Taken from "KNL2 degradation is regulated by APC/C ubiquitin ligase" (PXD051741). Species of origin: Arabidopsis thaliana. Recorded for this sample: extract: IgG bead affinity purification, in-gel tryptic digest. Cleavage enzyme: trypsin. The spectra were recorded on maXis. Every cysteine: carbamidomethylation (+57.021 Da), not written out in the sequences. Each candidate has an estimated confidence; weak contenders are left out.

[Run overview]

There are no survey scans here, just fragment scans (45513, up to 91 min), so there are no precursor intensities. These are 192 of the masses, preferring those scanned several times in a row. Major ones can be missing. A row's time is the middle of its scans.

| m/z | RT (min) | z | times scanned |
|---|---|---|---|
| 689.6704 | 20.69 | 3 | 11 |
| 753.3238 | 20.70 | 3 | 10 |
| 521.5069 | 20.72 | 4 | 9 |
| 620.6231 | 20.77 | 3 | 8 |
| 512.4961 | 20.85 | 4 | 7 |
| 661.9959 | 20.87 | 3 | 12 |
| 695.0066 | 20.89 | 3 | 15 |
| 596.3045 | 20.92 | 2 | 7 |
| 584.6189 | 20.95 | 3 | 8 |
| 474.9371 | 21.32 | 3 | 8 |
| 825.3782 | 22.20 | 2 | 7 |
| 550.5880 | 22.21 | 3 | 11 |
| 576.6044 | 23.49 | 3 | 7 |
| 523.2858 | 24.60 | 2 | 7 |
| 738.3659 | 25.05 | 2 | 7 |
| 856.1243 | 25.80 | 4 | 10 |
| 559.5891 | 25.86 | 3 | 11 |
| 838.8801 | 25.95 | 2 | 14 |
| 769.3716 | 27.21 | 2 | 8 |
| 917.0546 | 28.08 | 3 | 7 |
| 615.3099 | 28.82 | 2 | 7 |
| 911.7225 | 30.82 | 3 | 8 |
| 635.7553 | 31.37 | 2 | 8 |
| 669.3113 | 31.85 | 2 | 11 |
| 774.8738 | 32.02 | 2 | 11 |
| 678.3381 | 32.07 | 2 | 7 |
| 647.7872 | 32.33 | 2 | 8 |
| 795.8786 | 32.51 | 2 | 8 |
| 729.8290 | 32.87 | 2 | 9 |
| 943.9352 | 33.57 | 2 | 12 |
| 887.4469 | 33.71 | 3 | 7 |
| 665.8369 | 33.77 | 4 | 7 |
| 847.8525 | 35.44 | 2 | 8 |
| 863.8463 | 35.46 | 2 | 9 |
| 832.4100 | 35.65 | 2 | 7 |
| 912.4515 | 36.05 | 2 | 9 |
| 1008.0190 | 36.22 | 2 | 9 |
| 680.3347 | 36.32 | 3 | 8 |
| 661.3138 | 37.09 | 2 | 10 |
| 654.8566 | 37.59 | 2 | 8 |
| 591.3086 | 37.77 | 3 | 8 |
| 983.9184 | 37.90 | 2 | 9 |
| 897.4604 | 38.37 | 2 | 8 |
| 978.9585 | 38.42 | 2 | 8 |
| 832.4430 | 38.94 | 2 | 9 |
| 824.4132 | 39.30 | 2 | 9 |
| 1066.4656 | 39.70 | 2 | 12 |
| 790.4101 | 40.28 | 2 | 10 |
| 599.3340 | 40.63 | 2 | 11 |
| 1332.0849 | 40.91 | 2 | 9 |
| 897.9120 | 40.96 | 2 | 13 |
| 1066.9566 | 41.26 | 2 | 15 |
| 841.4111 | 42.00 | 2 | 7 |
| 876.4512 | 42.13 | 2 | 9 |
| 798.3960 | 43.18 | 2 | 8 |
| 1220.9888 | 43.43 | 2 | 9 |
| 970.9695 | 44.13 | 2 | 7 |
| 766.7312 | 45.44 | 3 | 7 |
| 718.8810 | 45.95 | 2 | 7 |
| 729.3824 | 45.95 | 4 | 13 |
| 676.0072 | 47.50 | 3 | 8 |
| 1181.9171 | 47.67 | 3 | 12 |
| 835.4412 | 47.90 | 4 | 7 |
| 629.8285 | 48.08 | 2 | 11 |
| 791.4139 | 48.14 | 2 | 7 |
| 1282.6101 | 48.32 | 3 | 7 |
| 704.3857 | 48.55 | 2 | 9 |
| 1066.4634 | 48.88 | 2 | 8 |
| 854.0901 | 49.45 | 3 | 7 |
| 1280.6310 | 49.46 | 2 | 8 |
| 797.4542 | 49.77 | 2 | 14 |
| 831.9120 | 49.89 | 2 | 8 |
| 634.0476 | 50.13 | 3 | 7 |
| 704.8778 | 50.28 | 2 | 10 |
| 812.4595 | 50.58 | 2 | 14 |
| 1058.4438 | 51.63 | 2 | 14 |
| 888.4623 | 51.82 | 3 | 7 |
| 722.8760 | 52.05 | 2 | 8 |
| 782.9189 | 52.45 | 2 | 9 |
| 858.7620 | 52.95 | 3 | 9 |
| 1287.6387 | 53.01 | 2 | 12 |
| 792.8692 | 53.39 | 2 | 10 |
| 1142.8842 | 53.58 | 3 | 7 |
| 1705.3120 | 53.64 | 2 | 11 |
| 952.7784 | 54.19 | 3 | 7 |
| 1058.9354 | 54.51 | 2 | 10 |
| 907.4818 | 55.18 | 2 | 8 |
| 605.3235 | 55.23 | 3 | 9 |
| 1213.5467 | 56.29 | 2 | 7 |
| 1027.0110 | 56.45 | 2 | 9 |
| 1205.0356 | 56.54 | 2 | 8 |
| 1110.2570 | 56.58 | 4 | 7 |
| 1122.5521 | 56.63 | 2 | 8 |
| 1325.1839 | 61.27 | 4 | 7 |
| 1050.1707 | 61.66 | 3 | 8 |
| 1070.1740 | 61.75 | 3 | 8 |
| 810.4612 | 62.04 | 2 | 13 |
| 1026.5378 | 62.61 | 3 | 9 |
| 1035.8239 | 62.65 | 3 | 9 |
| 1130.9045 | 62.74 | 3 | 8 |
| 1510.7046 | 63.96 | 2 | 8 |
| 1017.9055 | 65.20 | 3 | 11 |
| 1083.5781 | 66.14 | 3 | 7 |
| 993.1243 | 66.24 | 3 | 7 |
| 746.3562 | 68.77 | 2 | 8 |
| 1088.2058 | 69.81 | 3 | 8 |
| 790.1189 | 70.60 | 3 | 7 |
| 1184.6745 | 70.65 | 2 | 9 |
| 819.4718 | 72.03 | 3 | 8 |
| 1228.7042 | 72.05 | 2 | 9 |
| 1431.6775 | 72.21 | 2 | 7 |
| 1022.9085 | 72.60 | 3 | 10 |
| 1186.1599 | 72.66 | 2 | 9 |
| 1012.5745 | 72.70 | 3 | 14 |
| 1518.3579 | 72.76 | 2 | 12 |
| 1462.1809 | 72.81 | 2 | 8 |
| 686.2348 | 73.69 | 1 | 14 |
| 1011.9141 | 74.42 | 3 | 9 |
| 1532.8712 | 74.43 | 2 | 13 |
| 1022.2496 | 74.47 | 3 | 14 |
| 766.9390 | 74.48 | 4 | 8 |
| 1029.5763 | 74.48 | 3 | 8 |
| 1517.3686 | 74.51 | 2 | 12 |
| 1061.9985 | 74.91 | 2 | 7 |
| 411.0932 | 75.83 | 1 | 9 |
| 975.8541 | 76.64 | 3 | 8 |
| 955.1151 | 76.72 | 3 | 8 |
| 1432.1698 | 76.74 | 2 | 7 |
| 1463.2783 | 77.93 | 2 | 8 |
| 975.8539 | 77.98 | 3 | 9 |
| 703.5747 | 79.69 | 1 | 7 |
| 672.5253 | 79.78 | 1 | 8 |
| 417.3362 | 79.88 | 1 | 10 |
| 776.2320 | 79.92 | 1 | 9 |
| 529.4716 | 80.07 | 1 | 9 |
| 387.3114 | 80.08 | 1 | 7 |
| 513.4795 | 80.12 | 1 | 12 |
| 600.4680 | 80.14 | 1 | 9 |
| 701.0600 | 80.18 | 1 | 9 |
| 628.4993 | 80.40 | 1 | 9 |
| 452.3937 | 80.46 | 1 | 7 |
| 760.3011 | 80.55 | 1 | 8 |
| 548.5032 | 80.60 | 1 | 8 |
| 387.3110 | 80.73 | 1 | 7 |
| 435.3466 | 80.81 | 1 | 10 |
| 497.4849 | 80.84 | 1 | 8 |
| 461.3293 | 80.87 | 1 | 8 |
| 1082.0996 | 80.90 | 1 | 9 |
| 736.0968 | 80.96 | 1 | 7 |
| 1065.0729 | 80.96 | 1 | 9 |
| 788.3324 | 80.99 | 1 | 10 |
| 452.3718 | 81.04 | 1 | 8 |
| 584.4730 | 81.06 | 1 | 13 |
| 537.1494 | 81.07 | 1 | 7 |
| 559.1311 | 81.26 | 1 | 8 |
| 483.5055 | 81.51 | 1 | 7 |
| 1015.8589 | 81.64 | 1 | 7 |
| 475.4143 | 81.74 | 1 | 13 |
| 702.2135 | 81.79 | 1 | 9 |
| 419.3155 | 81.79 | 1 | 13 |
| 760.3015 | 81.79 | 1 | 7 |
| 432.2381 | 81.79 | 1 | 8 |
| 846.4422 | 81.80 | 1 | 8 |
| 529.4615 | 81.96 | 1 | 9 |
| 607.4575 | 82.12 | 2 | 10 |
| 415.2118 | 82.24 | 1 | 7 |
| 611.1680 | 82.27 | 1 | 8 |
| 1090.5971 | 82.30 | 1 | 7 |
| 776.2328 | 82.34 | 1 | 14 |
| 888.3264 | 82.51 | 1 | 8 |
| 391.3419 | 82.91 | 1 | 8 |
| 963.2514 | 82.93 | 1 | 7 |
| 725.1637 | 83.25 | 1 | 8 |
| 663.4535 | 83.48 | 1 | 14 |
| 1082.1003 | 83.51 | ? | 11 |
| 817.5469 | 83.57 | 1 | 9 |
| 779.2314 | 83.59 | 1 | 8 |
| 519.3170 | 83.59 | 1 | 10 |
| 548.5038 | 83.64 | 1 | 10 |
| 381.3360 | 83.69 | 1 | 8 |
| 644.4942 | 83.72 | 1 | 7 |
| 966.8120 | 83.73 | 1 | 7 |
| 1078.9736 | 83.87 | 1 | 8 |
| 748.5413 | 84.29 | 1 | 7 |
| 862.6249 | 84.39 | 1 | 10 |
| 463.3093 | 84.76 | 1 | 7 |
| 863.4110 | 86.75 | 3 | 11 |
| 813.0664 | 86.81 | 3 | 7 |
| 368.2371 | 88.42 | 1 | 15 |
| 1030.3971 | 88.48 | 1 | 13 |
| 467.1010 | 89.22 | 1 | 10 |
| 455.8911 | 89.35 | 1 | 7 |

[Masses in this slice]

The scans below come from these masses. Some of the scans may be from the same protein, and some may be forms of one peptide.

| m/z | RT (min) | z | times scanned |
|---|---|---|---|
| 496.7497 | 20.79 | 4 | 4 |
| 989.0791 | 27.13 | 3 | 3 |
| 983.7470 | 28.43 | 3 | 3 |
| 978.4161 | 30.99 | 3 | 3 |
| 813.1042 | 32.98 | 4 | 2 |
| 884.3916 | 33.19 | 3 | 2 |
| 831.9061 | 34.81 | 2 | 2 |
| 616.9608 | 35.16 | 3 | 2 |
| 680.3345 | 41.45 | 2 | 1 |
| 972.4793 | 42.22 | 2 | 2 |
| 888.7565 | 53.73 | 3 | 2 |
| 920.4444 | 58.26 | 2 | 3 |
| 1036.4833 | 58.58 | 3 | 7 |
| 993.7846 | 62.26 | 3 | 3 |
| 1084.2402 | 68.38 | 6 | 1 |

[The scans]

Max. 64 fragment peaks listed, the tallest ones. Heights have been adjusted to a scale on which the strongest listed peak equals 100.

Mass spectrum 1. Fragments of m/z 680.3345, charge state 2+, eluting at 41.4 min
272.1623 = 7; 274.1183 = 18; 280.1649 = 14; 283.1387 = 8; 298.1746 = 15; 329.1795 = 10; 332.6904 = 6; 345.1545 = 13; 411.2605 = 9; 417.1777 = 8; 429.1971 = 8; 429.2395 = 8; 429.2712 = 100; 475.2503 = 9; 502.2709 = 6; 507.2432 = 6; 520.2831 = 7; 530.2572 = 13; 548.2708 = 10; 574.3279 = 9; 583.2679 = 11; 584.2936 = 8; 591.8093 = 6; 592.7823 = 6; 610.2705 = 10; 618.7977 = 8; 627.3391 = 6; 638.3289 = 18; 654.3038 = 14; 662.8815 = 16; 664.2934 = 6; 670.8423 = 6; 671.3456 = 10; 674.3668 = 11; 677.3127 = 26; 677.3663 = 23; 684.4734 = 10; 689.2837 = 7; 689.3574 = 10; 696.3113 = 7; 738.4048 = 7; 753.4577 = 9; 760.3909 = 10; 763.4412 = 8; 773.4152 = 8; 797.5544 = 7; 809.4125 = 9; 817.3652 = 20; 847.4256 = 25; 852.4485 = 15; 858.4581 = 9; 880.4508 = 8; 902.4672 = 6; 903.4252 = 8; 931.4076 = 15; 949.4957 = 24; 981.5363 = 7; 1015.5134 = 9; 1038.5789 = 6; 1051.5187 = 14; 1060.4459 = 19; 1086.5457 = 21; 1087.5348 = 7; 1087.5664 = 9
Interpretation: SWAYNSLDLYK (0.90)
Fragment assignments:
272.1623 = 7 ?; 274.1183 = 18 b2; 280.1649 = 14 ?; 283.1387 = 8 ?; 298.1746 = 15 ?; 329.1795 = 10 ?; 332.6904 = 6 ?; 345.1545 = 13 b3; 411.2605 = 9 ?; 417.1777 = 8 ?; 429.1971 = 8 ?; 429.2395 = 8 ?; 429.2712 = 100 ?; 475.2503 = 9 ?; 502.2709 = 6 ?; 507.2432 = 6 ?; 520.2831 = 7 y4-H2O; 530.2572 = 13 ?; 548.2708 = 10 ?; 574.3279 = 9 ?; 583.2679 = 11 ?; 584.2936 = 8 ?; 591.8093 = 6 ?; 592.7823 = 6 ?; 610.2705 = 10 ?; 618.7977 = 8 ?; 627.3391 = 6 ?; 638.3289 = 18 ?; 654.3038 = 14 ?; 662.8815 = 16 ?; 664.2934 = 6 ?; 670.8423 = 6 ?; 671.3456 = 10 ?; 674.3668 = 11 ?; 677.3127 = 26 ?; 677.3663 = 23 ?; 684.4734 = 10 ?; 689.2837 = 7 ?; 689.3574 = 10 ?; 696.3113 = 7 ?; 738.4048 = 7 y6; 753.4577 = 9 ?; 760.3909 = 10 ?; 763.4412 = 8 ?; 773.4152 = 8 ?; 797.5544 = 7 ?; 809.4125 = 9 ?; 817.3652 = 20 ?; 847.4256 = 25 ?; 852.4485 = 15 y7; 858.4581 = 9 ?; 880.4508 = 8 ?; 902.4672 = 6 ?; 903.4252 = 8 ?; 931.4076 = 15 ?; 949.4957 = 24 ?; 981.5363 = 7 ?; 1015.5134 = 9 y8; 1038.5789 = 6 ?; 1051.5187 = 14 ?; 1060.4459 = 19 ?; 1086.5457 = 21 y9; 1087.5348 = 7 ?; 1087.5664 = 9 ?

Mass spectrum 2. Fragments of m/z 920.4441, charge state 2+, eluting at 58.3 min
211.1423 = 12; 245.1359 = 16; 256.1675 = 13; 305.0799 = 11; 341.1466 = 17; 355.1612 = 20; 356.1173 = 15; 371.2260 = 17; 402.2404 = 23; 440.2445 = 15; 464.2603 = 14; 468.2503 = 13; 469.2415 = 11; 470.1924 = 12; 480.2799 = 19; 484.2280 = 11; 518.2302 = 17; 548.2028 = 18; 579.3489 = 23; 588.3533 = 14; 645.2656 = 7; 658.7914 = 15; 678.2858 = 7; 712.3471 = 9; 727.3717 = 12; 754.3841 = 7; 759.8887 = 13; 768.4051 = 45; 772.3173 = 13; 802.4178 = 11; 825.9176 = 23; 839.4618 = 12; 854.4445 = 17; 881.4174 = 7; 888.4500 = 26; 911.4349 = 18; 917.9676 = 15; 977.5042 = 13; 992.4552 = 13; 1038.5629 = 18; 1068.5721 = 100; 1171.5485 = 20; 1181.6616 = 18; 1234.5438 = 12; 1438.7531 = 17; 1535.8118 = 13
Interpretation: [Acetyl]-M[Oxidation]DPEQINEFVVGYLK (0.99)
Fragment assignments:
211.1423 = 12 ?; 245.1359 = 16 ?; 256.1675 = 13 int VVG; 305.0799 = 11 b2; 341.1466 = 17 ?; 355.1612 = 20 int PEQ; 356.1173 = 15 ?; 371.2260 = 17 ?; 402.2404 = 23 ?; 440.2445 = 15 ?; 464.2603 = 14 ?; 468.2503 = 13 ?; 469.2415 = 11 ?; 470.1924 = 12 ?; 480.2799 = 19 y4; 484.2280 = 11 ?; 518.2302 = 17 ?; 548.2028 = 18 ?; 579.3489 = 23 y5; 588.3533 = 14 ?; 645.2656 = 7 ?; 658.7914 = 15 ?; 678.2858 = 7 ?; 712.3471 = 9 ?; 727.3717 = 12 ?; 754.3841 = 7 ?; 759.8887 = 13 y13-NH3²⁺; 768.4051 = 45 y13²⁺; 772.3173 = 13 b6; 802.4178 = 11 ?; 825.9176 = 23 y14²⁺; 839.4618 = 12 ?; 854.4445 = 17 ?; 881.4174 = 7 ?; 888.4500 = 26 precursor-CH4SO²⁺; 911.4349 = 18 precursor-H2O²⁺; 917.9676 = 15 ?; 977.5042 = 13 ?; 992.4552 = 13 ?; 1038.5629 = 18 ?; 1068.5721 = 100 y9; 1171.5485 = 20 ?; 1181.6616 = 18 y10; 1234.5438 = 12 ?; 1438.7531 = 17 y12; 1535.8118 = 13 y13

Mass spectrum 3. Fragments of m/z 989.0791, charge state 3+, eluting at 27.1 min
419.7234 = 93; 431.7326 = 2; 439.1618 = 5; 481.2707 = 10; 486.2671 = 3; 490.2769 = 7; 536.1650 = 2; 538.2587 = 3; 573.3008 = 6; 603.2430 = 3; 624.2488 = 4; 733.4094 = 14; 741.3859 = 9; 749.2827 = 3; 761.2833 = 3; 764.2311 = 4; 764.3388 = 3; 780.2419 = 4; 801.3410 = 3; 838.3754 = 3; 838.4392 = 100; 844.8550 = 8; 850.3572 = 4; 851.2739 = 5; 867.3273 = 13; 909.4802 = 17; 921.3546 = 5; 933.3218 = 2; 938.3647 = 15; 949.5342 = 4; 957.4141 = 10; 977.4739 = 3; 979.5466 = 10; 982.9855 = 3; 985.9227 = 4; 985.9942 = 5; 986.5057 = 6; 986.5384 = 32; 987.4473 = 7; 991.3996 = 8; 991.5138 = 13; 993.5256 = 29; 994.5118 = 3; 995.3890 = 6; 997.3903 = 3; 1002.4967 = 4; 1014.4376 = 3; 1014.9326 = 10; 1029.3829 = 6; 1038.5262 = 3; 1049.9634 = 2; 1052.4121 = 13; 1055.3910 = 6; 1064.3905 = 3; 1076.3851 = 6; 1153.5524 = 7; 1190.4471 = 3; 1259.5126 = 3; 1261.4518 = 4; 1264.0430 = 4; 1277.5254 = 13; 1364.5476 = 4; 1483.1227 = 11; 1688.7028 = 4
Interpretation: M[Oxidation]YQGGAGGEAGGPGASGM[Oxidation]DEDEAPPASGGAGPK (0.90)
Fragment assignments:
419.7234 = 93 y10²⁺; 431.7326 = 2 ?; 439.1618 = 5 b3; 481.2707 = 10 ?; 486.2671 = 3 y6; 490.2769 = 7 ?; 536.1650 = 2 ?; 538.2587 = 3 ?; 573.3008 = 6 y7; 603.2430 = 3 ?; 624.2488 = 4 b6; 733.4094 = 14 ?; 741.3859 = 9 y9; 749.2827 = 3 ?; 761.2833 = 3 ?; 764.2311 = 4 ?; 764.3388 = 3 ?; 780.2419 = 4 ?; 801.3410 = 3 y17²⁺; 838.3754 = 3 ?; 838.4392 = 100 y10; 844.8550 = 8 y18²⁺; 850.3572 = 4 ?; 851.2739 = 5 ?; 867.3273 = 13 b9; 909.4802 = 17 y11; 921.3546 = 5 b10-NH3; 933.3218 = 2 ?; 938.3647 = 15 b10; 949.5342 = 4 ?; 957.4141 = 10 y21²⁺; 977.4739 = 3 ?; 979.5466 = 10 ?; 982.9855 = 3 ?; 985.9227 = 4 y22²⁺; 985.9942 = 5 ?; 986.5057 = 6 ?; 986.5384 = 32 ?; 987.4473 = 7 ?; 991.3996 = 8 ?; 991.5138 = 13 ?; 993.5256 = 29 ?; 994.5118 = 3 ?; 995.3890 = 6 b11; 997.3903 = 3 ?; 1002.4967 = 4 ?; 1014.4376 = 3 y23²⁺; 1014.9326 = 10 ?; 1029.3829 = 6 ?; 1038.5262 = 3 y12; 1049.9634 = 2 y24²⁺; 1052.4121 = 13 b12; 1055.3910 = 6 ?; 1064.3905 = 3 ?; 1076.3851 = 6 ?; 1153.5524 = 7 y13; 1190.4471 = 3 ?; 1259.5126 = 3 b15-H2O; 1261.4518 = 4 ?; 1264.0430 = 4 y30²⁺; 1277.5254 = 13 b15; 1364.5476 = 4 b16; 1483.1227 = 11 precursor²⁺; 1688.7028 = 4 y18

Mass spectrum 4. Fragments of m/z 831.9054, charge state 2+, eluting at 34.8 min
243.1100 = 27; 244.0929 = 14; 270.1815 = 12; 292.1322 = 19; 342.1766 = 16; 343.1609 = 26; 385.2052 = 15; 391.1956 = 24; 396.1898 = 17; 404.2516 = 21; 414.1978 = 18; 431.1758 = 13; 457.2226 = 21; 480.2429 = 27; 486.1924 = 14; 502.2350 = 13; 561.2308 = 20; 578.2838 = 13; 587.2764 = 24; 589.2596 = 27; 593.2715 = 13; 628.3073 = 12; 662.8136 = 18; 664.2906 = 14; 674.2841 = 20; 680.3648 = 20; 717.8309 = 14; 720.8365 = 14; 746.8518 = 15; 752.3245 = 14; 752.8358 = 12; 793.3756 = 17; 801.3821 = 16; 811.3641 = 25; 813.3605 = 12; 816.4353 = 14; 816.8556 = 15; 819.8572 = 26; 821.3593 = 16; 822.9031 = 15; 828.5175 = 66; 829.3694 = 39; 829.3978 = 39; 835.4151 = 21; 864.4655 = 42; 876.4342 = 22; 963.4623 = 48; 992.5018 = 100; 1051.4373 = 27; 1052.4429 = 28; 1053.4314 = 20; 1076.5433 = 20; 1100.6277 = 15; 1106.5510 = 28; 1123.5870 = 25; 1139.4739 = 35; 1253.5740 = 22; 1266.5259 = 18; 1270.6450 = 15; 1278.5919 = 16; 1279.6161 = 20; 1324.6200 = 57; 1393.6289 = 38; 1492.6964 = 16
Interpretation: AVVDSDLSDEEVGTVK (0.90)
Fragment assignments:
243.1100 = 27 ?; 244.0929 = 14 ?; 270.1815 = 12 b3; 292.1322 = 19 ?; 342.1766 = 16 ?; 343.1609 = 26 ?; 385.2052 = 15 b4; 391.1956 = 24 ?; 396.1898 = 17 ?; 404.2516 = 21 y4; 414.1978 = 18 ?; 431.1758 = 13 ?; 457.2226 = 21 ?; 480.2429 = 27 ?; 486.1924 = 14 ?; 502.2350 = 13 ?; 561.2308 = 20 ?; 578.2838 = 13 ?; 587.2764 = 24 b6; 589.2596 = 27 ?; 593.2715 = 13 ?; 628.3073 = 12 ?; 662.8136 = 18 ?; 664.2906 = 14 ?; 674.2841 = 20 ?; 680.3648 = 20 ?; 717.8309 = 14 ?; 720.8365 = 14 ?; 746.8518 = 15 y14²⁺; 752.3245 = 14 ?; 752.8358 = 12 ?; 793.3756 = 17 ?; 801.3821 = 16 ?; 811.3641 = 25 ?; 813.3605 = 12 ?; 816.4353 = 14 ?; 816.8556 = 15 ?; 819.8572 = 26 ?; 821.3593 = 16 ?; 822.9031 = 15 precursor-H2O²⁺; 828.5175 = 66 ?; 829.3694 = 39 ?; 829.3978 = 39 ?; 835.4151 = 21 ?; 864.4655 = 42 ?; 876.4342 = 22 y8; 963.4623 = 48 y9; 992.5018 = 100 ?; 1051.4373 = 27 ?; 1052.4429 = 28 ?; 1053.4314 = 20 ?; 1076.5433 = 20 y10; 1100.6277 = 15 ?; 1106.5510 = 28 ?; 1123.5870 = 25 ?; 1139.4739 = 35 ?; 1253.5740 = 22 ?; 1266.5259 = 18 ?; 1270.6450 = 15 ?; 1278.5919 = 16 y12; 1279.6161 = 20 ?; 1324.6200 = 57 ?; 1393.6289 = 38 y13; 1492.6964 = 16 y14

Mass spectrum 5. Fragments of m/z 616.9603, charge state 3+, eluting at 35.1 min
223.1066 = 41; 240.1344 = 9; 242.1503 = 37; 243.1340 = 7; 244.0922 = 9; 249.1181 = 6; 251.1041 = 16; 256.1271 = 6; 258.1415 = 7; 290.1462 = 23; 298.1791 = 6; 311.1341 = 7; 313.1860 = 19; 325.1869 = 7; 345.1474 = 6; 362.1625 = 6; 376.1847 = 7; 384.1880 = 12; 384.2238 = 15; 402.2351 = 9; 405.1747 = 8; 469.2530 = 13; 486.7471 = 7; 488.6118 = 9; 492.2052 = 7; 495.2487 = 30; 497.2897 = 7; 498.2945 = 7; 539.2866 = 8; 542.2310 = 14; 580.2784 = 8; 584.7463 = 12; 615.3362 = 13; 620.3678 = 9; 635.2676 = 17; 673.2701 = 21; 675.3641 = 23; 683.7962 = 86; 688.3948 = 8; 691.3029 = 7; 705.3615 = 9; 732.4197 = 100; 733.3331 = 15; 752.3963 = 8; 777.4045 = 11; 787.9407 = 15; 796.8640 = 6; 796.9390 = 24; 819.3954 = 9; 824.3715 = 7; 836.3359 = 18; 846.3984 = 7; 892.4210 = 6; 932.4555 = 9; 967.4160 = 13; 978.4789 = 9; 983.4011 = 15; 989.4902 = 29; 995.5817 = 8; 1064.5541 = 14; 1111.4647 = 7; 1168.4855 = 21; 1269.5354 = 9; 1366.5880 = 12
Interpretation: LQAAVPTGGAFYMHDDR (0.99)
Fragment assignments:
223.1066 = 41 ?; 240.1344 = 9 ?; 242.1503 = 37 b2; 243.1340 = 7 ?; 244.0922 = 9 ?; 249.1181 = 6 ?; 251.1041 = 16 ?; 256.1271 = 6 int PTG; 258.1415 = 7 ?; 290.1462 = 23 y2; 298.1791 = 6 int VPT; 311.1341 = 7 ?; 313.1860 = 19 b3; 325.1869 = 7 ?; 345.1474 = 6 ?; 362.1625 = 6 ?; 376.1847 = 7 ?; 384.1880 = 12 int PTGGA; 384.2238 = 15 b4; 402.2351 = 9 ?; 405.1747 = 8 y3; 469.2530 = 13 ?; 486.7471 = 7 ?; 488.6118 = 9 ?; 492.2052 = 7 y7²⁺; 495.2487 = 30 ?; 497.2897 = 7 ?; 498.2945 = 7 ?; 539.2866 = 8 ?; 542.2310 = 14 y4; 580.2784 = 8 ?; 584.7463 = 12 y10²⁺; 615.3362 = 13 ?; 620.3678 = 9 ?; 635.2676 = 17 y11²⁺; 673.2701 = 21 y5; 675.3641 = 23 ?; 683.7962 = 86 y12²⁺; 688.3948 = 8 ?; 691.3029 = 7 ?; 705.3615 = 9 ?; 732.4197 = 100 ?; 733.3331 = 15 y13²⁺; 752.3963 = 8 ?; 777.4045 = 11 ?; 787.9407 = 15 ?; 796.8640 = 6 ?; 796.9390 = 24 ?; 819.3954 = 9 ?; 824.3715 = 7 ?; 836.3359 = 18 y6; 846.3984 = 7 ?; 892.4210 = 6 ?; 932.4555 = 9 ?; 967.4160 = 13 ?; 978.4789 = 9 ?; 983.4011 = 15 y7; 989.4902 = 29 ?; 995.5817 = 8 ?; 1064.5541 = 14 ?; 1111.4647 = 7 y9; 1168.4855 = 21 y10; 1269.5354 = 9 y11; 1366.5880 = 12 y12

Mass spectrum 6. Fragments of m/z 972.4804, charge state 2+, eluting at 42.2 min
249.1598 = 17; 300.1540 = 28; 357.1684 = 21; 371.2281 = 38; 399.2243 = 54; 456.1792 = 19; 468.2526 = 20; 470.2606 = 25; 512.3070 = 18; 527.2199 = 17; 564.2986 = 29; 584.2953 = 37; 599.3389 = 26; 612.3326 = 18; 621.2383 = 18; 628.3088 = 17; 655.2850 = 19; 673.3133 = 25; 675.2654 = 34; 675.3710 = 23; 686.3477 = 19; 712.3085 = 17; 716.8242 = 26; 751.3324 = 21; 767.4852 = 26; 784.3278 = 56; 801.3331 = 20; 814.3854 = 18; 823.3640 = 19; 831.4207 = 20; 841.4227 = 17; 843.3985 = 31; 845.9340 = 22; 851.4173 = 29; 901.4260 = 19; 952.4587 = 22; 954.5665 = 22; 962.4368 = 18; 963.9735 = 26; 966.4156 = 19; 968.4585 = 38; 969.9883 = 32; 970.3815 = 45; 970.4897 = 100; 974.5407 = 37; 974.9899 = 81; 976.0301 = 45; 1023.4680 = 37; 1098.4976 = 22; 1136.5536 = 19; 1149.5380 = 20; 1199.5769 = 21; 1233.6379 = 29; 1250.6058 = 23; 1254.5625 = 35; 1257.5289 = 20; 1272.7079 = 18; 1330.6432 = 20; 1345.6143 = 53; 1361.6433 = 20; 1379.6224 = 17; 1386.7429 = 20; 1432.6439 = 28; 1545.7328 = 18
Interpretation: LEGVLSPSHLEEMEFAR (0.90)
Fragment assignments:
249.1598 = 17 ?; 300.1540 = 28 b3; 357.1684 = 21 ?; 371.2281 = 38 a4; 399.2243 = 54 b4; 456.1792 = 19 ?; 468.2526 = 20 ?; 470.2606 = 25 ?; 512.3070 = 18 b5; 527.2199 = 17 ?; 564.2986 = 29 ?; 584.2953 = 37 ?; 599.3389 = 26 b6; 612.3326 = 18 ?; 621.2383 = 18 ?; 628.3088 = 17 ?; 655.2850 = 19 ?; 673.3133 = 25 y11²⁺; 675.2654 = 34 ?; 675.3710 = 23 ?; 686.3477 = 19 ?; 712.3085 = 17 ?; 716.8242 = 26 y12²⁺; 751.3324 = 21 ?; 767.4852 = 26 ?; 784.3278 = 56 ?; 801.3331 = 20 ?; 814.3854 = 18 y14-NH3²⁺; 823.3640 = 19 ?; 831.4207 = 20 ?; 841.4227 = 17 ?; 843.3985 = 31 ?; 845.9340 = 22 ?; 851.4173 = 29 y15²⁺; 901.4260 = 19 ?; 952.4587 = 22 ?; 954.5665 = 22 ?; 962.4368 = 18 ?; 963.9735 = 26 precursor-NH3²⁺; 966.4156 = 19 ?; 968.4585 = 38 ?; 969.9883 = 32 ?; 970.3815 = 45 ?; 970.4897 = 100 ?; 974.5407 = 37 ?; 974.9899 = 81 ?; 976.0301 = 45 ?; 1023.4680 = 37 ?; 1098.4976 = 22 ?; 1136.5536 = 19 ?; 1149.5380 = 20 ?; 1199.5769 = 21 ?; 1233.6379 = 29 ?; 1250.6058 = 23 ?; 1254.5625 = 35 ?; 1257.5289 = 20 ?; 1272.7079 = 18 ?; 1330.6432 = 20 ?; 1345.6143 = 53 y11; 1361.6433 = 20 ?; 1379.6224 = 17 ?; 1386.7429 = 20 ?; 1432.6439 = 28 y12; 1545.7328 = 18 y13

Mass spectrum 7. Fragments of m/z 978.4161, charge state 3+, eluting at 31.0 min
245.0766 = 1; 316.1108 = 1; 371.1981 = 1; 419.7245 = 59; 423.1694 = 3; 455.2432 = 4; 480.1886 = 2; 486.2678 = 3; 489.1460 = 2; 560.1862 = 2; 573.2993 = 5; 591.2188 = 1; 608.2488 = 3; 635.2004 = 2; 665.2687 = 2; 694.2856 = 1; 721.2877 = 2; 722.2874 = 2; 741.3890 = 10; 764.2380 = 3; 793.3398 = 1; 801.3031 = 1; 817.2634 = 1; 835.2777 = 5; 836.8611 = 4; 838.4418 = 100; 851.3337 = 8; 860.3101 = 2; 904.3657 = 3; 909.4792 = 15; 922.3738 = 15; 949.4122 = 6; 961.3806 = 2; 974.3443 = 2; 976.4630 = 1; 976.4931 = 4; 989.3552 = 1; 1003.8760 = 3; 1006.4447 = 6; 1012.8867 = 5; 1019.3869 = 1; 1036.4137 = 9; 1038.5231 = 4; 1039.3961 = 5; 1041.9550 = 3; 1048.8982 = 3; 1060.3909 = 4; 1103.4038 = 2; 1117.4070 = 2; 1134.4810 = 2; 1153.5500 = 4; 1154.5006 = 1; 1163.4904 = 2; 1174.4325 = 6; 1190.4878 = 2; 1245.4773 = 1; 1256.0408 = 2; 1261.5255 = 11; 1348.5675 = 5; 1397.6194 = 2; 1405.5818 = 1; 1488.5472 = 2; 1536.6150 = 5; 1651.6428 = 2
Relative to scan 3, the neutral mass is about 31.99 Da lighter. Recurring here: scan 3's y6, y7, y9, y10, y10²⁺, y11, y12 and y13.
Interpretation: MYQGGAGGEAGGPGASGMDEDEAPPASGGAGPK (0.99)
Fragment assignments:
245.0766 = 1 int DE; 316.1108 = 1 ?; 371.1981 = 1 y9²⁺; 419.7245 = 59 y10²⁺; 423.1694 = 3 b3; 455.2432 = 4 y11²⁺; 480.1886 = 2 b4; 486.2678 = 3 y6; 489.1460 = 2 int DEDE; 560.1862 = 2 ?; 573.2993 = 5 y7; 591.2188 = 1 b6-NH3; 608.2488 = 3 b6; 635.2004 = 2 ?; 665.2687 = 2 b7; 694.2856 = 1 ?; 721.2877 = 2 ?; 722.2874 = 2 b8; 741.3890 = 10 y9; 764.2380 = 3 ?; 793.3398 = 1 y17²⁺; 801.3031 = 1 ?; 817.2634 = 1 ?; 835.2777 = 5 ?; 836.8611 = 4 y18²⁺; 838.4418 = 100 y10; 851.3337 = 8 b9; 860.3101 = 2 ?; 904.3657 = 3 b10-H2O; 909.4792 = 15 y11; 922.3738 = 15 b10; 949.4122 = 6 y21²⁺; 961.3806 = 2 b11-H2O; 974.3443 = 2 ?; 976.4630 = 1 ?; 976.4931 = 4 ?; 989.3552 = 1 ?; 1003.8760 = 3 ?; 1006.4447 = 6 y23²⁺; 1012.8867 = 5 ?; 1019.3869 = 1 b12-NH3; 1036.4137 = 9 b12; 1038.5231 = 4 y12; 1039.3961 = 5 ?; 1041.9550 = 3 y24²⁺; 1048.8982 = 3 ?; 1060.3909 = 4 ?; 1103.4038 = 2 ?; 1117.4070 = 2 ?; 1134.4810 = 2 ?; 1153.5500 = 4 y13; 1154.5006 = 1 y27-H2O²⁺; 1163.4904 = 2 y27²⁺; 1174.4325 = 6 ?; 1190.4878 = 2 b14; 1245.4773 = 1 ?; 1256.0408 = 2 y30²⁺; 1261.5255 = 11 b15; 1348.5675 = 5 b16; 1397.6194 = 2 y15; 1405.5818 = 1 b17; 1488.5472 = 2 ?; 1536.6150 = 5 b18; 1651.6428 = 2 b19

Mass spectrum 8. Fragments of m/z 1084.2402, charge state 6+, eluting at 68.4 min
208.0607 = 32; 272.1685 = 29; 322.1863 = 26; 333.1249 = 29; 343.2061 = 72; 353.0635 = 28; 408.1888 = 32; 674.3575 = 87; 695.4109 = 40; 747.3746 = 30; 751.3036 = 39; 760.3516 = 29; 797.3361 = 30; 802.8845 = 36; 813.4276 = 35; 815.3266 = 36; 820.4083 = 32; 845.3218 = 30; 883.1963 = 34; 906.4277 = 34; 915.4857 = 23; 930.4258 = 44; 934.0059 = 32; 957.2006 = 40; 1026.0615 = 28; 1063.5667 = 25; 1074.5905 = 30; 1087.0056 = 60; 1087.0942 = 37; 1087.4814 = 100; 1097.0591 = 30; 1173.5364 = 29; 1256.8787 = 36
Interpretation: no peptide assigned

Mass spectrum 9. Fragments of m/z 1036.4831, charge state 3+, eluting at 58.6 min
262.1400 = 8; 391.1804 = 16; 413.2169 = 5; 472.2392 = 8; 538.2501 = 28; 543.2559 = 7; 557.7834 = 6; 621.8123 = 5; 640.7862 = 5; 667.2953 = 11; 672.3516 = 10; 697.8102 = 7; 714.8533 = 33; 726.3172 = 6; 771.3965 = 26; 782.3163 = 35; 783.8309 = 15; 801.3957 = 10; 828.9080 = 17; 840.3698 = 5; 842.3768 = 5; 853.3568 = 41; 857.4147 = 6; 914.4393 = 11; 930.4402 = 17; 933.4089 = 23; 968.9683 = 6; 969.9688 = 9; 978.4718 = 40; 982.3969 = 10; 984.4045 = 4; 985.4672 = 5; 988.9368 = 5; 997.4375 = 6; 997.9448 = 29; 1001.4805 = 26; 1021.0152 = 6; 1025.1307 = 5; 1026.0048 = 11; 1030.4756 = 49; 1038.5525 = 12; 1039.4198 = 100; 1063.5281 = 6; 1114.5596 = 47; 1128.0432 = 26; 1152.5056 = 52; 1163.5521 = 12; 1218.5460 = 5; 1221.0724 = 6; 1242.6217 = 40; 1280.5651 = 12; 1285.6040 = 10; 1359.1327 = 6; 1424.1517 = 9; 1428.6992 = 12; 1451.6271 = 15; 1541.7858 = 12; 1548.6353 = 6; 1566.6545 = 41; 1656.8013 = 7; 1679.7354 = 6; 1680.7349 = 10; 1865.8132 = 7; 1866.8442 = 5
Interpretation: KVEDSIEEAIQWLDGNQLGEADEFEDK (0.99)
Fragment assignments:
262.1400 = 8 y2; 391.1804 = 16 y3; 413.2169 = 5 int GNQL; 472.2392 = 8 b4; 538.2501 = 28 y4; 543.2559 = 7 int QWLD; 557.7834 = 6 b10²⁺; 621.8123 = 5 b11²⁺; 640.7862 = 5 y11²⁺; 667.2953 = 11 y5; 672.3516 = 10 b6; 697.8102 = 7 y12²⁺; 714.8533 = 33 b12²⁺; 726.3172 = 6 y13²⁺; 771.3965 = 26 b13²⁺; 782.3163 = 35 y6; 783.8309 = 15 y14²⁺; 801.3957 = 10 b7; 828.9080 = 17 b14²⁺; 840.3698 = 5 y15²⁺; 842.3768 = 5 ?; 853.3568 = 41 y7; 857.4147 = 6 b15²⁺; 914.4393 = 11 b16²⁺; 930.4402 = 17 b8; 933.4089 = 23 y16²⁺; 968.9683 = 6 ?; 969.9688 = 9 ?; 978.4718 = 40 b17²⁺; 982.3969 = 10 y8; 984.4045 = 4 ?; 985.4672 = 5 ?; 988.9368 = 5 y17-NH3²⁺; 997.4375 = 6 y17²⁺; 997.9448 = 29 ?; 1001.4805 = 26 b9; 1021.0152 = 6 ?; 1025.1307 = 5 ?; 1026.0048 = 11 b18-H2O²⁺; 1030.4756 = 49 precursor-H2O³⁺; 1038.5525 = 12 ?; 1039.4198 = 100 y9; 1063.5281 = 6 b19²⁺; 1114.5596 = 47 b10; 1128.0432 = 26 b20²⁺; 1152.5056 = 52 y10; 1163.5521 = 12 b21²⁺; 1218.5460 = 5 y21²⁺; 1221.0724 = 6 b22²⁺; 1242.6217 = 40 b11; 1280.5651 = 12 y11; 1285.6040 = 10 b23²⁺; 1359.1327 = 6 b24²⁺; 1424.1517 = 9 ?; 1428.6992 = 12 b12; 1451.6271 = 15 y13; 1541.7858 = 12 b13; 1548.6353 = 6 y14-H2O; 1566.6545 = 41 y14; 1656.8013 = 7 b14; 1679.7354 = 6 y15; 1680.7349 = 10 y15+i; 1865.8132 = 7 y16; 1866.8442 = 5 ?

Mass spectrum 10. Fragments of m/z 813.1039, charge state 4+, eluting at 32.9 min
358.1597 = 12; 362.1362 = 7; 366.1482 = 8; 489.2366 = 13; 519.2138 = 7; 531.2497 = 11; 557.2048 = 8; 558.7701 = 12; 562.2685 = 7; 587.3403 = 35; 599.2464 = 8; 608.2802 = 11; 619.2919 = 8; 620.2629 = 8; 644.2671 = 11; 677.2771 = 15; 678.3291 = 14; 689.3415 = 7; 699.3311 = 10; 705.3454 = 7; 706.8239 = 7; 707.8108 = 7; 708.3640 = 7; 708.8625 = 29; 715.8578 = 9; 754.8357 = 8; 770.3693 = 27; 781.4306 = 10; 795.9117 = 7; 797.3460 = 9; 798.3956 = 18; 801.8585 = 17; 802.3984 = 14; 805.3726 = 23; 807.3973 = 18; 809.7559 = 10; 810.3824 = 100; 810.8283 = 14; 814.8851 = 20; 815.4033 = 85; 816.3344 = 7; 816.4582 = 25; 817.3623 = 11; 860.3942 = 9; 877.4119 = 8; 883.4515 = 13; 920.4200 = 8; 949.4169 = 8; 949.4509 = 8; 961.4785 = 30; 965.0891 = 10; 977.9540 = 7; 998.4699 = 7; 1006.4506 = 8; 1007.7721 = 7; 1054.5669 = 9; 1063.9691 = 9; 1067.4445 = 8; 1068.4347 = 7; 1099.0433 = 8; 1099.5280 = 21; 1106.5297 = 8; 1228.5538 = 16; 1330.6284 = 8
Interpretation: DLESYHHQNNN[Deamidated]GSSFTSVDYHNDPELTK (0.70); else DLESYHHQN[Deamidated]NNGSSFTSVDYHNDPELTK (0.05); else DLESYHHQNN[Deamidated]NGSSFTSVDYHNDPELTK (0.05); else another sequence or form (0.20)
Too few site-determining ions to place the modification firmly.
Fragment assignments, taking the likeliest candidate:
358.1597 = 12 b3; 362.1362 = 7 ?; 366.1482 = 8 ?; 489.2366 = 13 ?; 519.2138 = 7 ?; 531.2497 = 11 ?; 557.2048 = 8 ?; 558.7701 = 12 y9²⁺; 562.2685 = 7 ?; 587.3403 = 35 y5; 599.2464 = 8 ?; 608.2802 = 11 ?; 619.2919 = 8 ?; 620.2629 = 8 ?; 644.2671 = 11 ?; 677.2771 = 15 b11²⁺; 678.3291 = 14 ?; 689.3415 = 7 ?; 699.3311 = 10 ?; 705.3454 = 7 ?; 706.8239 = 7 ?; 707.8108 = 7 ?; 708.3640 = 7 ?; 708.8625 = 29 ?; 715.8578 = 9 ?; 754.8357 = 8 ?; 770.3693 = 27 ?; 781.4306 = 10 ?; 795.9117 = 7 ?; 797.3460 = 9 ?; 798.3956 = 18 y7-H2O; 801.8585 = 17 ?; 802.3984 = 14 ?; 805.3726 = 23 ?; 807.3973 = 18 ?; 809.7559 = 10 ?; 810.3824 = 100 ?; 810.8283 = 14 ?; 814.8851 = 20 ?; 815.4033 = 85 ?; 816.3344 = 7 ?; 816.4582 = 25 ?; 817.3623 = 11 ?; 860.3942 = 9 ?; 877.4119 = 8 ?; 883.4515 = 13 ?; 920.4200 = 8 y16²⁺; 949.4169 = 8 ?; 949.4509 = 8 ?; 961.4785 = 30 ?; 965.0891 = 10 ?; 977.9540 = 7 ?; 998.4699 = 7 ?; 1006.4506 = 8 y18²⁺; 1007.7721 = 7 y26³⁺; 1054.5669 = 9 ?; 1063.9691 = 9 ?; 1067.4445 = 8 b19²⁺; 1068.4347 = 7 ?; 1099.0433 = 8 ?; 1099.5280 = 21 ?; 1106.5297 = 8 ?; 1228.5538 = 16 ?; 1330.6284 = 8 y11

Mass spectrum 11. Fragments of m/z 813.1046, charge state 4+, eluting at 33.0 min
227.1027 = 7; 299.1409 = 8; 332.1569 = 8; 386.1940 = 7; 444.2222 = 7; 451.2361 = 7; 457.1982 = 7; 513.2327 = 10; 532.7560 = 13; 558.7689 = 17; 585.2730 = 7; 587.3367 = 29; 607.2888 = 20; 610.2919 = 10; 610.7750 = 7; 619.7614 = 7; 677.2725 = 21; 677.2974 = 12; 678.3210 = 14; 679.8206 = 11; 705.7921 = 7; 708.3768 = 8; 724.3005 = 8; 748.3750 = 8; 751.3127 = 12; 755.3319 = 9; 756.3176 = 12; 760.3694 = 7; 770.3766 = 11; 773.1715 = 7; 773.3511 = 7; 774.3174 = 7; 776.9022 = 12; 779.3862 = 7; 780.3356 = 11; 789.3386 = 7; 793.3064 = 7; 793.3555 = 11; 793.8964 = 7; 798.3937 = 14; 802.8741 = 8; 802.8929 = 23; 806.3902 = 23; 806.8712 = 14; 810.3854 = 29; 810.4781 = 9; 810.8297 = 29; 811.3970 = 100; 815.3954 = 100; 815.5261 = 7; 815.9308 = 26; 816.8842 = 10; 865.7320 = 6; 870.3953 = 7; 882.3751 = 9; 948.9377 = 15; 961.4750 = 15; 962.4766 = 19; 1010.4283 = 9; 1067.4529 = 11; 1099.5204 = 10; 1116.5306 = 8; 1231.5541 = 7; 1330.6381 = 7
Interpretation: DLESYHHQNNN[Deamidated]GSSFTSVDYHNDPELTK (0.85); else another sequence or form (0.15)
Fragment assignments:
227.1027 = 7 ?; 299.1409 = 8 ?; 332.1569 = 8 ?; 386.1940 = 7 ?; 444.2222 = 7 y11³⁺; 451.2361 = 7 ?; 457.1982 = 7 ?; 513.2327 = 10 ?; 532.7560 = 13 ?; 558.7689 = 17 y9²⁺; 585.2730 = 7 ?; 587.3367 = 29 y5; 607.2888 = 20 y10-H2O²⁺; 610.2919 = 10 ?; 610.7750 = 7 ?; 619.7614 = 7 b10²⁺; 677.2725 = 21 b11²⁺; 677.2974 = 12 ?; 678.3210 = 14 ?; 679.8206 = 11 ?; 705.7921 = 7 b12²⁺; 708.3768 = 8 ?; 724.3005 = 8 ?; 748.3750 = 8 ?; 751.3127 = 12 ?; 755.3319 = 9 ?; 756.3176 = 12 ?; 760.3694 = 7 ?; 770.3766 = 11 ?; 773.1715 = 7 ?; 773.3511 = 7 ?; 774.3174 = 7 ?; 776.9022 = 12 ?; 779.3862 = 7 ?; 780.3356 = 11 ?; 789.3386 = 7 ?; 793.3064 = 7 ?; 793.3555 = 11 ?; 793.8964 = 7 ?; 798.3937 = 14 y7-H2O; 802.8741 = 8 ?; 802.8929 = 23 ?; 806.3902 = 23 ?; 806.8712 = 14 ?; 810.3854 = 29 ?; 810.4781 = 9 ?; 810.8297 = 29 ?; 811.3970 = 100 ?; 815.3954 = 100 ?; 815.5261 = 7 ?; 815.9308 = 26 ?; 816.8842 = 10 ?; 865.7320 = 6 ?; 870.3953 = 7 ?; 882.3751 = 9 b7; 948.9377 = 15 y17²⁺; 961.4750 = 15 ?; 962.4766 = 19 ?; 1010.4283 = 9 b8; 1067.4529 = 11 b19²⁺; 1099.5204 = 10 y9-NH3; 1116.5306 = 8 y9; 1231.5541 = 7 y10; 1330.6381 = 7 y11

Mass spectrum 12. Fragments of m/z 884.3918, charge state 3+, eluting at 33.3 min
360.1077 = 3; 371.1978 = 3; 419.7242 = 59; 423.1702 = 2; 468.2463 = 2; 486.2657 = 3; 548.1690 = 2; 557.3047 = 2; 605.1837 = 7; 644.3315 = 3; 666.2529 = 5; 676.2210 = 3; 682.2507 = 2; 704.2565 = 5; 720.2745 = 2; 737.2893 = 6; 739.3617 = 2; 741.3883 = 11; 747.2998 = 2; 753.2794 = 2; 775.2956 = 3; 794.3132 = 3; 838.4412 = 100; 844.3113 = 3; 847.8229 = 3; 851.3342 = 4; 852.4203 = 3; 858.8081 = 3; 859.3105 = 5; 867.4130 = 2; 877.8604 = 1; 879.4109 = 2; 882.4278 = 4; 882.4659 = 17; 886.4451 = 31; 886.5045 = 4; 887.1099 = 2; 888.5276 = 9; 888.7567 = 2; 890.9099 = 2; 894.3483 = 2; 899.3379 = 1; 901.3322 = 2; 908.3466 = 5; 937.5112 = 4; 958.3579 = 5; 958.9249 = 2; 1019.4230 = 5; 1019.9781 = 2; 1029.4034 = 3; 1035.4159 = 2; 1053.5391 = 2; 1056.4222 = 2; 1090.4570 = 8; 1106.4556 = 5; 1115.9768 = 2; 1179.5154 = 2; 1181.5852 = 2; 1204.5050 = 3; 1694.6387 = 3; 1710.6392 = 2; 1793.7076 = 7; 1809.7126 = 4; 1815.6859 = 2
Interpretation: no peptide assigned

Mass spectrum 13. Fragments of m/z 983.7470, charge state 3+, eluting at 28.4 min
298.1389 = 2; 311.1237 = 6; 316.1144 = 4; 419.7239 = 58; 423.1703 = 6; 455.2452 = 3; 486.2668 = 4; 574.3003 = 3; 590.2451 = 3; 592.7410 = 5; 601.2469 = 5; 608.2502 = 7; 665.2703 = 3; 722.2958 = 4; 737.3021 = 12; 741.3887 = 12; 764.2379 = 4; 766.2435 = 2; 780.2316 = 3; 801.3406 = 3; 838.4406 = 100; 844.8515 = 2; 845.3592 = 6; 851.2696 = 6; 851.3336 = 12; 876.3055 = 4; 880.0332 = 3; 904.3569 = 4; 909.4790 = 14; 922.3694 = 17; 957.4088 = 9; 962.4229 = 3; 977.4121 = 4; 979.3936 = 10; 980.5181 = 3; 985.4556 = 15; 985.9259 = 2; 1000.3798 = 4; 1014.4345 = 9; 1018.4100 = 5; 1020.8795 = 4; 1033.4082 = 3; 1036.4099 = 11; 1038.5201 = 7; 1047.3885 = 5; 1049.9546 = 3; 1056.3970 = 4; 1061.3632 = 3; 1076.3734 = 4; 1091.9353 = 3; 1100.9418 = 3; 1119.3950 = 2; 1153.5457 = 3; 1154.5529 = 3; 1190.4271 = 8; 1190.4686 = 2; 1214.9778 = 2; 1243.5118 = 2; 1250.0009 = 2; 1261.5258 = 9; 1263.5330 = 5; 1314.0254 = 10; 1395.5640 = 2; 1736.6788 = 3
Compared with scan 3, the neutral mass is about 16.00 Da lighter. Recurring here: that scan's y12, y13, y17²⁺, y18²⁺, y21²⁺, y22²⁺, y23²⁺ and y24²⁺. Moved by the same mass: that scan's b3 to 423.1703, b6 to 608.2502, b9 to 851.3336, b10 to 922.3694, b11 to 979.3936.
Interpretation: MYQGGAGGEAGGPGASGM[Oxidation]DEDEAPPASGGAGPK (0.99)
Fragment assignments:
298.1389 = 2 int EAP; 311.1237 = 6 ?; 316.1144 = 4 int DEA; 419.7239 = 58 y10²⁺; 423.1703 = 6 b3; 455.2452 = 3 y11²⁺; 486.2668 = 4 y6; 574.3003 = 3 ?; 590.2451 = 3 b6-H2O; 592.7410 = 5 ?; 601.2469 = 5 ?; 608.2502 = 7 b6; 665.2703 = 3 b7; 722.2958 = 4 b8; 737.3021 = 12 ?; 741.3887 = 12 y9; 764.2379 = 4 ?; 766.2435 = 2 ?; 780.2316 = 3 ?; 801.3406 = 3 y17²⁺; 838.4406 = 100 y10; 844.8515 = 2 y18²⁺; 845.3592 = 6 ?; 851.2696 = 6 ?; 851.3336 = 12 b9; 876.3055 = 4 ?; 880.0332 = 3 ?; 904.3569 = 4 b10-H2O; 909.4790 = 14 y11; 922.3694 = 17 b10; 957.4088 = 9 y21²⁺; 962.4229 = 3 ?; 977.4121 = 4 y22-NH3²⁺; 979.3936 = 10 b11; 980.5181 = 3 ?; 985.4556 = 15 ?; 985.9259 = 2 y22²⁺; 1000.3798 = 4 ?; 1014.4345 = 9 y23²⁺; 1018.4100 = 5 b12-H2O; 1020.8795 = 4 ?; 1033.4082 = 3 ?; 1036.4099 = 11 b12; 1038.5201 = 7 y12; 1047.3885 = 5 ?; 1049.9546 = 3 y24²⁺; 1056.3970 = 4 ?; 1061.3632 = 3 ?; 1076.3734 = 4 ?; 1091.9353 = 3 ?; 1100.9418 = 3 ?; 1119.3950 = 2 ?; 1153.5457 = 3 y13; 1154.5529 = 3 y13+i; 1190.4271 = 8 ?; 1190.4686 = 2 ?; 1214.9778 = 2 ?; 1243.5118 = 2 b15-H2O; 1250.0009 = 2 ?; 1261.5258 = 9 b15; 1263.5330 = 5 ?; 1314.0254 = 10 ?; 1395.5640 = 2 ?; 1736.6788 = 3 ?

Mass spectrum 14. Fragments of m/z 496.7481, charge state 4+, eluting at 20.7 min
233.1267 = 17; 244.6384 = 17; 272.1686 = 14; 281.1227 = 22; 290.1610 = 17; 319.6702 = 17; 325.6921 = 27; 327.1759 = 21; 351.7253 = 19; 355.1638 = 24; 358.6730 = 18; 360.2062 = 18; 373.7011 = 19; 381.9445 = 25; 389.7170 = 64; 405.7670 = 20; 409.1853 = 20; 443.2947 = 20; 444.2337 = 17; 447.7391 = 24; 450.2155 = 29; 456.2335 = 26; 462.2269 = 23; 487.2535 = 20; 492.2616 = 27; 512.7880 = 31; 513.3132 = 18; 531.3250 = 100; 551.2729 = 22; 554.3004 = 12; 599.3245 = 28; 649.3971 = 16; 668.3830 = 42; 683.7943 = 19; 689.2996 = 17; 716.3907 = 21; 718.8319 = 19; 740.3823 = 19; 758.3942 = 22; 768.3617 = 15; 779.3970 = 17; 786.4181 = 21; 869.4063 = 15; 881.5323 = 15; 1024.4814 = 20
Interpretation: GTGQRPSGQGFDQHSAVVR (0.60); else another sequence or form (0.40)
Fragment assignments:
233.1267 = 17 ?; 244.6384 = 17 ?; 272.1686 = 14 ?; 281.1227 = 22 ?; 290.1610 = 17 ?; 319.6702 = 17 ?; 325.6921 = 27 y6-H2O²⁺; 327.1759 = 21 ?; 351.7253 = 19 ?; 355.1638 = 24 ?; 358.6730 = 18 ?; 360.2062 = 18 ?; 373.7011 = 19 ?; 381.9445 = 25 ?; 389.7170 = 64 y7-H2O²⁺; 405.7670 = 20 ?; 409.1853 = 20 ?; 443.2947 = 20 ?; 444.2337 = 17 ?; 447.7391 = 24 ?; 450.2155 = 29 ?; 456.2335 = 26 y8²⁺; 462.2269 = 23 ?; 487.2535 = 20 ?; 492.2616 = 27 ?; 512.7880 = 31 ?; 513.3132 = 18 y5-H2O; 531.3250 = 100 y5; 551.2729 = 22 ?; 554.3004 = 12 ?; 599.3245 = 28 ?; 649.3971 = 16 ?; 668.3830 = 42 y6; 683.7943 = 19 ?; 689.2996 = 17 ?; 716.3907 = 21 ?; 718.8319 = 19 b14-NH3²⁺; 740.3823 = 19 ?; 758.3942 = 22 ?; 768.3617 = 15 ?; 779.3970 = 17 ?; 786.4181 = 21 ?; 869.4063 = 15 b9; 881.5323 = 15 ?; 1024.4814 = 20 ?

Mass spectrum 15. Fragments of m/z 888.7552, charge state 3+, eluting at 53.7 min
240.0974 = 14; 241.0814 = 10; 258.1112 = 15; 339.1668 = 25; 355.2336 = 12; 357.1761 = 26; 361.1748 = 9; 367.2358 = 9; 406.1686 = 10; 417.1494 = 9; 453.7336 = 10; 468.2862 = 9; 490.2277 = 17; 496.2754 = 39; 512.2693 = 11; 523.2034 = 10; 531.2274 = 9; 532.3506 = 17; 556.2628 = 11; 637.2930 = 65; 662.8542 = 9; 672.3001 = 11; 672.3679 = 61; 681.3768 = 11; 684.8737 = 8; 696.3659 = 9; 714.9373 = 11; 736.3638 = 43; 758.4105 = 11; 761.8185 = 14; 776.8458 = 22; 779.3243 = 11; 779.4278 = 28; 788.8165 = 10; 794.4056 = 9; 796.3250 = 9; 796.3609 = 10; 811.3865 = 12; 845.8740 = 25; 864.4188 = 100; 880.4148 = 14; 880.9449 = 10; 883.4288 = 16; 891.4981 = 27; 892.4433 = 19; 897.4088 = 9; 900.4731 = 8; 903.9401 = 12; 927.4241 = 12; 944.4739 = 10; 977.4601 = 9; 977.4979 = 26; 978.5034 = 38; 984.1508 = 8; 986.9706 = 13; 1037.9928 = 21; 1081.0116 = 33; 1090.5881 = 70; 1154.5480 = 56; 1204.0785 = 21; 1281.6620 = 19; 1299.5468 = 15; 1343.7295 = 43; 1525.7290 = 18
Interpretation: EQVFSTYSDNQPGVLIQVFEGER, carrying a sodium ion in place of a proton (+21.982 Da) at an undetermined site (0.90)
Fragment assignments:
240.0974 = 14 b2-H2O; 241.0814 = 10 b2-NH3; 258.1112 = 15 b2; 339.1668 = 25 b3-H2O; 355.2336 = 12 int LIQ; 357.1761 = 26 b3; 361.1748 = 9 ?; 367.2358 = 9 int PGVL; 406.1686 = 10 ?; 417.1494 = 9 ?; 453.7336 = 10 ?; 468.2862 = 9 ?; 490.2277 = 17 y4; 496.2754 = 39 ?; 512.2693 = 11 ?; 523.2034 = 10 ?; 531.2274 = 9 ?; 532.3506 = 17 ?; 556.2628 = 11 ?; 637.2930 = 65 y5; 662.8542 = 9 ?; 672.3001 = 11 ?; 672.3679 = 61 y12²⁺; 681.3768 = 11 ?; 684.8737 = 8 ?; 696.3659 = 9 ?; 714.9373 = 11 ?; 736.3638 = 43 y6; 758.4105 = 11 ?; 761.8185 = 14 ?; 776.8458 = 22 ?; 779.3243 = 11 ?; 779.4278 = 28 ?; 788.8165 = 10 ?; 794.4056 = 9 ?; 796.3250 = 9 ?; 796.3609 = 10 ?; 811.3865 = 12 ?; 845.8740 = 25 ?; 864.4188 = 100 y7; 880.4148 = 14 ?; 880.9449 = 10 ?; 883.4288 = 16 ?; 891.4981 = 27 ?; 892.4433 = 19 ?; 897.4088 = 9 ?; 900.4731 = 8 ?; 903.9401 = 12 ?; 927.4241 = 12 ?; 944.4739 = 10 ?; 977.4601 = 9 ?; 977.4979 = 26 y8; 978.5034 = 38 ?; 984.1508 = 8 ?; 986.9706 = 13 y17²⁺; 1037.9928 = 21 ?; 1081.0116 = 33 y19²⁺; 1090.5881 = 70 y9; 1154.5480 = 56 y20²⁺; 1204.0785 = 21 y21²⁺; 1281.6620 = 19 ?; 1299.5468 = 15 ?; 1343.7295 = 43 y12; 1525.7290 = 18 ?

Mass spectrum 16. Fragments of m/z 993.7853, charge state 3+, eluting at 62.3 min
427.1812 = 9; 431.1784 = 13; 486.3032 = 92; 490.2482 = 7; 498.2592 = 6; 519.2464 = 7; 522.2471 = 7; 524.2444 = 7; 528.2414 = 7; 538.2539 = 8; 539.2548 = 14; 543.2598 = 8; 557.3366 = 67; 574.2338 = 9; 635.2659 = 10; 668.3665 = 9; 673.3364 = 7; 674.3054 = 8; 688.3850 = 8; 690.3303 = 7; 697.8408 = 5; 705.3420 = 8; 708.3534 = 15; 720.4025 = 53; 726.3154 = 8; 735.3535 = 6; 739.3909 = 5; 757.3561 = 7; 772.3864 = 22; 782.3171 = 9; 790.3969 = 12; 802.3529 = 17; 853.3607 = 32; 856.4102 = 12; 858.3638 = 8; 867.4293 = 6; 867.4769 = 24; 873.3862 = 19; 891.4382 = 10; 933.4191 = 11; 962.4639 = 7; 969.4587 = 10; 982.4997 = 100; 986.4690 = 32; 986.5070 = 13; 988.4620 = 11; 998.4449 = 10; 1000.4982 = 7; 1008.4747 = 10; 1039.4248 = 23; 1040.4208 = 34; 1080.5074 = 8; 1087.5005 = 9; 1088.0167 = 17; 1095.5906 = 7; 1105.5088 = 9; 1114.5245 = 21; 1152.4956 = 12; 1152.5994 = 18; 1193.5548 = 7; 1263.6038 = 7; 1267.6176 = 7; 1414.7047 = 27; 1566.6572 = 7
Compared with scan 9, this peptide measures about 128.09 Da lighter. Shared peaks include that scan's y4, y6, y7, y9, y10, y13²⁺, y14 and y16²⁺. Moved by the same mass: that scan's b8 to 802.3529 (b7 here), b9 to 873.3862 (b8 here), b10 to 986.4690 (b9 here), b11 to 1114.5245 (b10 here).
Interpretation: VEDSIEEAIQWLDGNQLGEADEFEDK (0.90)
Fragment assignments:
427.1812 = 9 y7²⁺; 431.1784 = 13 b4; 486.3032 = 92 ?; 490.2482 = 7 ?; 498.2592 = 6 ?; 519.2464 = 7 ?; 522.2471 = 7 ?; 524.2444 = 7 ?; 528.2414 = 7 ?; 538.2539 = 8 y4; 539.2548 = 14 ?; 543.2598 = 8 int QWLD; 557.3366 = 67 ?; 574.2338 = 9 ?; 635.2659 = 10 ?; 668.3665 = 9 ?; 673.3364 = 7 ?; 674.3054 = 8 ?; 688.3850 = 8 ?; 690.3303 = 7 ?; 697.8408 = 5 ?; 705.3420 = 8 ?; 708.3534 = 15 ?; 720.4025 = 53 ?; 726.3154 = 8 y13²⁺; 735.3535 = 6 ?; 739.3909 = 5 ?; 757.3561 = 7 ?; 772.3864 = 22 ?; 782.3171 = 9 y6; 790.3969 = 12 ?; 802.3529 = 17 b7; 853.3607 = 32 y7; 856.4102 = 12 ?; 858.3638 = 8 ?; 867.4293 = 6 ?; 867.4769 = 24 ?; 873.3862 = 19 b8; 891.4382 = 10 ?; 933.4191 = 11 y16²⁺; 962.4639 = 7 ?; 969.4587 = 10 ?; 982.4997 = 100 ?; 986.4690 = 32 b9; 986.5070 = 13 ?; 988.4620 = 11 ?; 998.4449 = 10 ?; 1000.4982 = 7 ?; 1008.4747 = 10 ?; 1039.4248 = 23 y9; 1040.4208 = 34 ?; 1080.5074 = 8 y19-H2O²⁺; 1087.5005 = 9 ?; 1088.0167 = 17 ?; 1095.5906 = 7 ?; 1105.5088 = 9 ?; 1114.5245 = 21 b10; 1152.4956 = 12 y10; 1152.5994 = 18 ?; 1193.5548 = 7 ?; 1263.6038 = 7 ?; 1267.6176 = 7 ?; 1414.7047 = 27 ?; 1566.6572 = 7 y14
Looks chimeric with: TLSSTAQTTIEIDSLFDGIDFYAPITR/3 at m/z 992.50, with y4 (486.3032) | b5 (490.2482) | y6 (720.4025) | b8 (790.3969) | y7 (867.4769) | b9 (891.4382) | y8 (982.4997) | y9 (1095.5906) | y10 (1152.5994) | y12 (1414.7047)

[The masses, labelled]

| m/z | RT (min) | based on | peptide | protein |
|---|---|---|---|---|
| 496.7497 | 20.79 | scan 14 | GTGQRPSGQGFDQHSAVVR (uncertain) | Btz domain-containing protein (A0A5S9UHV7), if the peptide is right |
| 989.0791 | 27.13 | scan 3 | M[Oxidation]YQGGAGGEAGGPGASGM[Oxidation]DEDEAPPASGGAGPK | HSP70-2 |
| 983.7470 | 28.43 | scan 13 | MYQGGAGGEAGGPGASGM[Oxidation]DEDEAPPASGGAGPK | HSP70-2 |
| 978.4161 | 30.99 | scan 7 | MYQGGAGGEAGGPGASGMDEDEAPPASGGAGPK | HSP70-2 |
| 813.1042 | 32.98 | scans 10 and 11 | DLESYHHQNNN[Deamidated]GSSFTSVDYHNDPELTK | TAF5 |
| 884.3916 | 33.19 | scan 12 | unlabelled | - |
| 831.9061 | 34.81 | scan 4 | AVVDSDLSDEEVGTVK | Btz domain-containing protein (A0A5S9UHV7) |
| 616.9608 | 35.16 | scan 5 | LQAAVPTGGAFYMHDDR | Btz domain-containing protein (A0A5S9UHV7) |
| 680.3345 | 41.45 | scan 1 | SWAYNSLDLYK | TAF5 |
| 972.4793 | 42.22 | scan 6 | LEGVLSPSHLEEMEFAR | TAF5 |
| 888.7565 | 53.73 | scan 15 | EQVFSTYSDNQPGVLIQVFEGER + a sodium ion in place of a proton (+21.982 Da) (site open) | HSP70-2 |
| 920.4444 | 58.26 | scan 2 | [Acetyl]-M[Oxidation]DPEQINEFVVGYLK | TAF5 |
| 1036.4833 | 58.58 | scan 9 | KVEDSIEEAIQWLDGNQLGEADEFEDK | HSP70-2 |
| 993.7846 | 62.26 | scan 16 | VEDSIEEAIQWLDGNQLGEADEFEDK | HSP70-2 |
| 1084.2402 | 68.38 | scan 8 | unlabelled | - |

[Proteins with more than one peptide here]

- Scans 1, 2, 6, 10 and 11: 4 peptides of Transcription initiation factor TFIID subunit 5 (TAF5, Q6S7B0). These scans cover residues 1-15, 25-52, 76-86 and 135-151 of its 669 residues.
- Scans 3, 7, 9, 13, 15 and 16: 4 peptides of Heat shock 70 kDa protein 2 (HSP70-2, P22954). These scans cover residues 431-453, 575-601 and 616-648 of its 653 residues.
- Scans 4 and 5: 2 peptides of Btz domain-containing protein (C24_LOCUS1577, A0A5S9UHV7). These scans cover residues 45-60 and 107-123 of its 619 residues. Scan 14 may belong here too.